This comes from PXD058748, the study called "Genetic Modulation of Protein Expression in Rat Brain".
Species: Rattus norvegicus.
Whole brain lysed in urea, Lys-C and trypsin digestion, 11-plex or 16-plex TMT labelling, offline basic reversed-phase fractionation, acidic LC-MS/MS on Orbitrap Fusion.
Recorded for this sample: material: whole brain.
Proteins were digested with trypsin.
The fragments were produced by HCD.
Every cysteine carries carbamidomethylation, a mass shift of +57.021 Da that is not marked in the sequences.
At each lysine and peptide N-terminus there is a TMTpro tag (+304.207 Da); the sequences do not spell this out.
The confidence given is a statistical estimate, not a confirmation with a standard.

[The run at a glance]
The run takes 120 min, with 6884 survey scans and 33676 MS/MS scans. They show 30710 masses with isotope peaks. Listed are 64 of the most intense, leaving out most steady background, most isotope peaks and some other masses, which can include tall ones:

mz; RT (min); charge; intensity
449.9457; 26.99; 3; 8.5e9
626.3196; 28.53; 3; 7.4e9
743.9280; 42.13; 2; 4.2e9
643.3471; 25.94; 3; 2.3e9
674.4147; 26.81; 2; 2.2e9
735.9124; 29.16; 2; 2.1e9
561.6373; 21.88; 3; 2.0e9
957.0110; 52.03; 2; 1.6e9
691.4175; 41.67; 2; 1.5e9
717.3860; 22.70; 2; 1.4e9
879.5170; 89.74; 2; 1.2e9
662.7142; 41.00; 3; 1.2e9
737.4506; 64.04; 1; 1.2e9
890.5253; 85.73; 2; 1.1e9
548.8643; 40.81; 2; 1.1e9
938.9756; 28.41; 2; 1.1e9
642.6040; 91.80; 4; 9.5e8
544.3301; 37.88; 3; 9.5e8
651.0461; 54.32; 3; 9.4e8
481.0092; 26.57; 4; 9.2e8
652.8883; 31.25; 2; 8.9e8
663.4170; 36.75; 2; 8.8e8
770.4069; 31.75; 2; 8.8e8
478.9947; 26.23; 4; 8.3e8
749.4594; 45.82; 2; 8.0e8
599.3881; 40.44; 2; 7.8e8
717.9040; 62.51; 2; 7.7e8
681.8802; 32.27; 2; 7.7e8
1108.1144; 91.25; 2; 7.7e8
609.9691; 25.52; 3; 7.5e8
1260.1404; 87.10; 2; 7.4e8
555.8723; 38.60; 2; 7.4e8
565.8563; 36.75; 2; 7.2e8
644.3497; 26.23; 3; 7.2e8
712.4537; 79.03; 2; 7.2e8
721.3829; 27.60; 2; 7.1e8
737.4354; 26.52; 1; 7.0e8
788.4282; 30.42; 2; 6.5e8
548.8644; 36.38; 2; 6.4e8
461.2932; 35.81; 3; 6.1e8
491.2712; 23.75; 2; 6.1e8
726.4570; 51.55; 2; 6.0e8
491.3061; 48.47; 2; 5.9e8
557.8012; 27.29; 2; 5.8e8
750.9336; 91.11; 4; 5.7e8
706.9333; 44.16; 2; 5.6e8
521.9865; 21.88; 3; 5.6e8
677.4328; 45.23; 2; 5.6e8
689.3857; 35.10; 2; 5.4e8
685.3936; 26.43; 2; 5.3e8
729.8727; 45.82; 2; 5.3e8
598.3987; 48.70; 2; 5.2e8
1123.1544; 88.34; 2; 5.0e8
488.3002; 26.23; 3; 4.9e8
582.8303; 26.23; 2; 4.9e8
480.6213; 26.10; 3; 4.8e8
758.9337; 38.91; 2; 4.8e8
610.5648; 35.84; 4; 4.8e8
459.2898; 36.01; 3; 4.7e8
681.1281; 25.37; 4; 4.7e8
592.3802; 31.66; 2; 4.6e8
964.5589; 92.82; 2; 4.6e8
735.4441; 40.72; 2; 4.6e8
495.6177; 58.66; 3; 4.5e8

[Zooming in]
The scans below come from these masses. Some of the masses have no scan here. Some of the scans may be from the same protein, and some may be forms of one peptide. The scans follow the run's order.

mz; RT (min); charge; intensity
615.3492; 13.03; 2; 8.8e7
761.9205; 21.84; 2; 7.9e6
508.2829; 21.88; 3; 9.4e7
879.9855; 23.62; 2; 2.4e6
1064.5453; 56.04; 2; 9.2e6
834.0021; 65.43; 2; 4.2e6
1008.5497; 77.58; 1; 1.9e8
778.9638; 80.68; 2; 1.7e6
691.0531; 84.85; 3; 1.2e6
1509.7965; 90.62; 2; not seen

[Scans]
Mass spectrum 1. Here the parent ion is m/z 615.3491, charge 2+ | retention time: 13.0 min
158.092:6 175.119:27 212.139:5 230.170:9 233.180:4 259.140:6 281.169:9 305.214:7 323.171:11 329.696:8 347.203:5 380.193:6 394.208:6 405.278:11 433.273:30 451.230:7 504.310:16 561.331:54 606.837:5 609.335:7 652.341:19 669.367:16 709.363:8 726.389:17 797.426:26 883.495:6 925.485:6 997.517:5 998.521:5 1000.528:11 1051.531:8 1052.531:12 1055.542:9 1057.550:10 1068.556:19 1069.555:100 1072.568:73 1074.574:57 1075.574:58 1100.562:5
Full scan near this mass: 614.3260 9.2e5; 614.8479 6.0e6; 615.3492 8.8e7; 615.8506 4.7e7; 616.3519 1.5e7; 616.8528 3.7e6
Assignment: QAGPPQATR 99%
Protein: Synapsin-1 (Syn1, P09951)
Fragment annotation: 158.092 (y1-NH3) | 175.119 (y1) | 259.140 (y2-NH3) | 305.214 (cleaved tag) | 323.171 (PPQ internal) | 347.203 (y3) | 380.193 (GPPQ internal) | 394.208 (PPQA internal) | 405.278 (a1) | 433.273 (b1) | 504.310 (b2) | 561.331 (b3) | 606.837 (precursor-NH3^2) | 652.341 (y6-NH3) | 669.367 (y6) | 709.363 (y7-NH3) | 726.389 (y7) | 797.426 (y8) | 883.495 (b6)

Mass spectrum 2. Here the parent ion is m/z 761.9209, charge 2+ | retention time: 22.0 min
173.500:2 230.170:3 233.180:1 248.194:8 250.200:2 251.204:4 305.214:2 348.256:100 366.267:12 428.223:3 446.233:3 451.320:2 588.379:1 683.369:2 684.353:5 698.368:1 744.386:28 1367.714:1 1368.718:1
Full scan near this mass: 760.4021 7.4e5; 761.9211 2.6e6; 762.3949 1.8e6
Assignment: GDDETLHK 90%
Protein: Myosin-10 (Myh10, Q9JLT0)
Fragment annotation: 305.214 (cleaved tag) | 451.320 (y1) | 588.379 (y2)

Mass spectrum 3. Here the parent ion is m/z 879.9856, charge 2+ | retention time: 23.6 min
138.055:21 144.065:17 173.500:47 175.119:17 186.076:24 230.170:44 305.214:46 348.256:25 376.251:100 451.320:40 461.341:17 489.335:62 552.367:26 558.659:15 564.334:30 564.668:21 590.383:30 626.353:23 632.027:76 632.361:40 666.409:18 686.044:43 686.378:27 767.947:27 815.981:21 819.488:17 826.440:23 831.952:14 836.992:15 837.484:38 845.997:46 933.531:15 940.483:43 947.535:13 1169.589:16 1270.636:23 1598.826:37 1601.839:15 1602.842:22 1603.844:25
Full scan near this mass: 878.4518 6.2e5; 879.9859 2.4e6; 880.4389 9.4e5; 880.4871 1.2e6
Assignment: AITTQNCNTK 99%
Protein: Mothers against decapentaplegic homolog 2 (Smad2, O70436)
Fragment annotation: 305.214 (cleaved tag) | 348.256 (a1) | 376.251 (b1) | 451.320 (y1) | 461.341 (a2) | 489.335 (b2) | 552.367 (y2) | 590.383 (b3) | 666.409 (y3) | 819.488 (b5) | 826.440 (y4) | 933.531 (b6) | 940.483 (y5) | 1169.589 (y7) | 1270.636 (y8)

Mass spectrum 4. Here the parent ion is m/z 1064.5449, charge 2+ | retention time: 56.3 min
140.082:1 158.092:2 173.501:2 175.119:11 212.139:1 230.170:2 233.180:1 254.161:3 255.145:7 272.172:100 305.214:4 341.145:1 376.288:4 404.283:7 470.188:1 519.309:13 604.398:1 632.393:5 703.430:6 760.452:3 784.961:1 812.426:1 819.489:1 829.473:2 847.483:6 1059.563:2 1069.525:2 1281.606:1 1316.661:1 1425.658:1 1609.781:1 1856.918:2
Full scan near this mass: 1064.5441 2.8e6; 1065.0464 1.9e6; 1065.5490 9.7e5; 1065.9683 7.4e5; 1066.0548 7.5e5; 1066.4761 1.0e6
Assignment: VDLAGSPDQEASGLPDPR 99%
Protein: G-protein-signaling modulator 1 (Gpsm1, Q9R080)
Fragment annotation: 158.092 (y1-NH3) | 175.119 (y1) | 254.161 (y2-H2O) | 255.145 (y2-NH3) | 272.172 (y2) | 305.214 (cleaved tag) | 341.145 (PDQ internal) | 376.288 (a1) | 404.283 (b1) | 470.188 (PDQE internal) | 519.309 (b2) | 604.398 (a3) | 632.393 (b3) | 703.430 (b4) | 760.452 (b5) | 812.426 (y8) | 819.489 (a6) | 829.473 (b6-H2O) | 847.483 (b6) | 1059.563 (b8) | 1069.525 (y10) | 1281.606 (y12) | 1316.661 (b10) | 1425.658 (y14) | 1609.781 (y16) | 1856.918 (b16)

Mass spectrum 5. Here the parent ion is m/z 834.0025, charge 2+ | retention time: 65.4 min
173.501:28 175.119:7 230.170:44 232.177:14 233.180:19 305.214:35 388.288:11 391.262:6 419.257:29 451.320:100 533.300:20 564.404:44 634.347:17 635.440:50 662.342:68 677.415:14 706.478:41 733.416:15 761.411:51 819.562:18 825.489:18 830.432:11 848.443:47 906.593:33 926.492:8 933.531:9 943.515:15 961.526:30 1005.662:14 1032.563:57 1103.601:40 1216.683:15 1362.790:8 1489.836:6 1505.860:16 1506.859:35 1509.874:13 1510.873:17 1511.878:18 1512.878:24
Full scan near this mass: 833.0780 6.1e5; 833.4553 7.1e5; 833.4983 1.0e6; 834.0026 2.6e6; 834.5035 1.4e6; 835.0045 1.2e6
Assignment: NNEVSLAALK 99%
Protein: RCG59435, isoform CRA_b (Mon2, A6HQN6)
Fragment annotation: 305.214 (cleaved tag) | 391.262 (a1) | 419.257 (b1) | 451.320 (y1) | 533.300 (b2) | 564.404 (y2) | 634.347 (a3) | 635.440 (y3) | 662.342 (b3) | 706.478 (y4) | 733.416 (a4) | 761.411 (b4) | 819.562 (y5) | 825.489 (precursor-NH3^2) | 830.432 (b5-H2O) | 848.443 (b5) | 906.593 (y6) | 933.531 (a6) | 943.515 (b6-H2O) | 961.526 (b6) | 1005.662 (y7) | 1032.563 (b7) | 1103.601 (b8) | 1216.683 (b9)

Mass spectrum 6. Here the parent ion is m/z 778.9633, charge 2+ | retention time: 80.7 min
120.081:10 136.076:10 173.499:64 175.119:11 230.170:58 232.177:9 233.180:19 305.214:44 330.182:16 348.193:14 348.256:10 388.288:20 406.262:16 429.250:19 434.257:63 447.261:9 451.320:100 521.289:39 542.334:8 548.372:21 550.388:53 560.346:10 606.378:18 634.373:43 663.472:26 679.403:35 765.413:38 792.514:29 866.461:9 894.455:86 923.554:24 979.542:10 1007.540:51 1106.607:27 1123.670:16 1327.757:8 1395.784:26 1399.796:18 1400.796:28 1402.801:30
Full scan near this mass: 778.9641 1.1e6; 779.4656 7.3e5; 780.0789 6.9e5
Assignment: TIDMELVK 95%
Protein: Transforming growth factor beta-1 proprotein (Tgfb1, P17246)
Fragment annotation: 305.214 (cleaved tag) | 406.262 (b1) | 451.320 (y1) | 550.388 (y2) | 606.378 (a3) | 634.373 (b3) | 663.472 (y3) | 765.413 (b4) | 792.514 (y4) | 866.461 (a5) | 894.455 (b5) | 923.554 (y5) | 979.542 (a6) | 1007.540 (b6) | 1106.607 (b7)

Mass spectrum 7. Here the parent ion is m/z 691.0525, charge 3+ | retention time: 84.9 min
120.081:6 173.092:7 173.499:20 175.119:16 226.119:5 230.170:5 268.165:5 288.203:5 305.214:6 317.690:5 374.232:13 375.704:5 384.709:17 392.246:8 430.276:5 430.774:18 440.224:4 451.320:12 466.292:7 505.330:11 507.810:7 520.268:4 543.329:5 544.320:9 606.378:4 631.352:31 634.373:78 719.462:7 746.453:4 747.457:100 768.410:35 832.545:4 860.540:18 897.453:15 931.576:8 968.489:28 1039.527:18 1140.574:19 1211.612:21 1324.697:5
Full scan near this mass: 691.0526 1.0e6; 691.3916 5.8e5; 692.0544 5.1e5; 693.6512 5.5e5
Assignment: SLELIATAAEHSNAAIR 99%
Protein: FYVE, RhoGEF and PH domain-containing protein 1 (Fgd1, A0A8I5ZMG2)
Fragment annotation: 173.092 (AT internal) | 175.119 (y1) | 288.203 (y2) | 305.214 (cleaved tag) | 375.704 (y7-H2O^2) | 384.709 (y7^2) | 392.246 (b1) | 430.276 (y4) | 440.224 (y8-H2O^2) | 505.330 (b2) | 520.268 (y10^2) | 544.320 (y5) | 606.378 (a3) | 631.352 (y6) | 634.373 (b3) | 719.462 (a4) | 747.457 (b4) | 768.410 (y7) | 832.545 (a5) | 860.540 (b5) | 897.453 (y8) | 931.576 (b6) | 968.489 (y9) | 1039.527 (y10) | 1140.574 (y11) | 1211.612 (y12) | 1324.697 (y13)

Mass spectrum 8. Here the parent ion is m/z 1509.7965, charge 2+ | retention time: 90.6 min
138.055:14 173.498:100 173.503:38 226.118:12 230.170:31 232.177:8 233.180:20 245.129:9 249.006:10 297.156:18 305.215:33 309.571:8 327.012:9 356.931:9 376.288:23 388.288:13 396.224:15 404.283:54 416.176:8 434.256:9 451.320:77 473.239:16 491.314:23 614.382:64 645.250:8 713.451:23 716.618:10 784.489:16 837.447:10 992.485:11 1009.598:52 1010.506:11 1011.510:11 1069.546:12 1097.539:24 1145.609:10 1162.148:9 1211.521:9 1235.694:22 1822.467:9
Assignment: VSGGSGSSSSPFLDLTPEPGAAVYK 90%
Protein: PH and SEC7 domain-containing protein 1 (Psd, Q9ESQ7)
Fragment annotation: 226.118 (PGA internal) | 245.129 (PF internal) | 297.156 (PGAA internal) | 305.215 (cleaved tag) | 376.288 (a1) | 396.224 (PGAAV internal) | 404.283 (b1) | 451.320 (y1) | 473.239 (PFLD internal) | 491.314 (b2) | 614.382 (y2) | 713.451 (y3) | 784.489 (y4) | 1009.598 (y7) | 1010.506 (b9) | 1011.510 (b9 isotope) | 1069.546 (a10) | 1097.539 (b10) | 1235.694 (y9)

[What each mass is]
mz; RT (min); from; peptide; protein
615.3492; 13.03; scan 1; QAGPPQATR; Syn1
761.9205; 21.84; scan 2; GDDETLHK; Myh10
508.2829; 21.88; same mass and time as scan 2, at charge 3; GDDETLHK; Myh10
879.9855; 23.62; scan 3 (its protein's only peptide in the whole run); AITTQNCNTK; Smad2 (rests on one peptide)
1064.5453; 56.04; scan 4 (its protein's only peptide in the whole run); VDLAGSPDQEASGLPDPR; Gpsm1 (rests on one peptide)
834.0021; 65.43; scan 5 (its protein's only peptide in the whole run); NNEVSLAALK; Mon2 (rests on one peptide)
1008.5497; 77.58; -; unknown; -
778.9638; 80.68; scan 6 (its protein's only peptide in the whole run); TIDMELVK; Tgfb1 (rests on one peptide)
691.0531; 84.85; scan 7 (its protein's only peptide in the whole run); SLELIATAAEHSNAAIR; Fgd1 (rests on one peptide)
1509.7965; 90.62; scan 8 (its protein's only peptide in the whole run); VSGGSGSSSSPFLDLTPEPGAAVYK; Psd (rests on one peptide)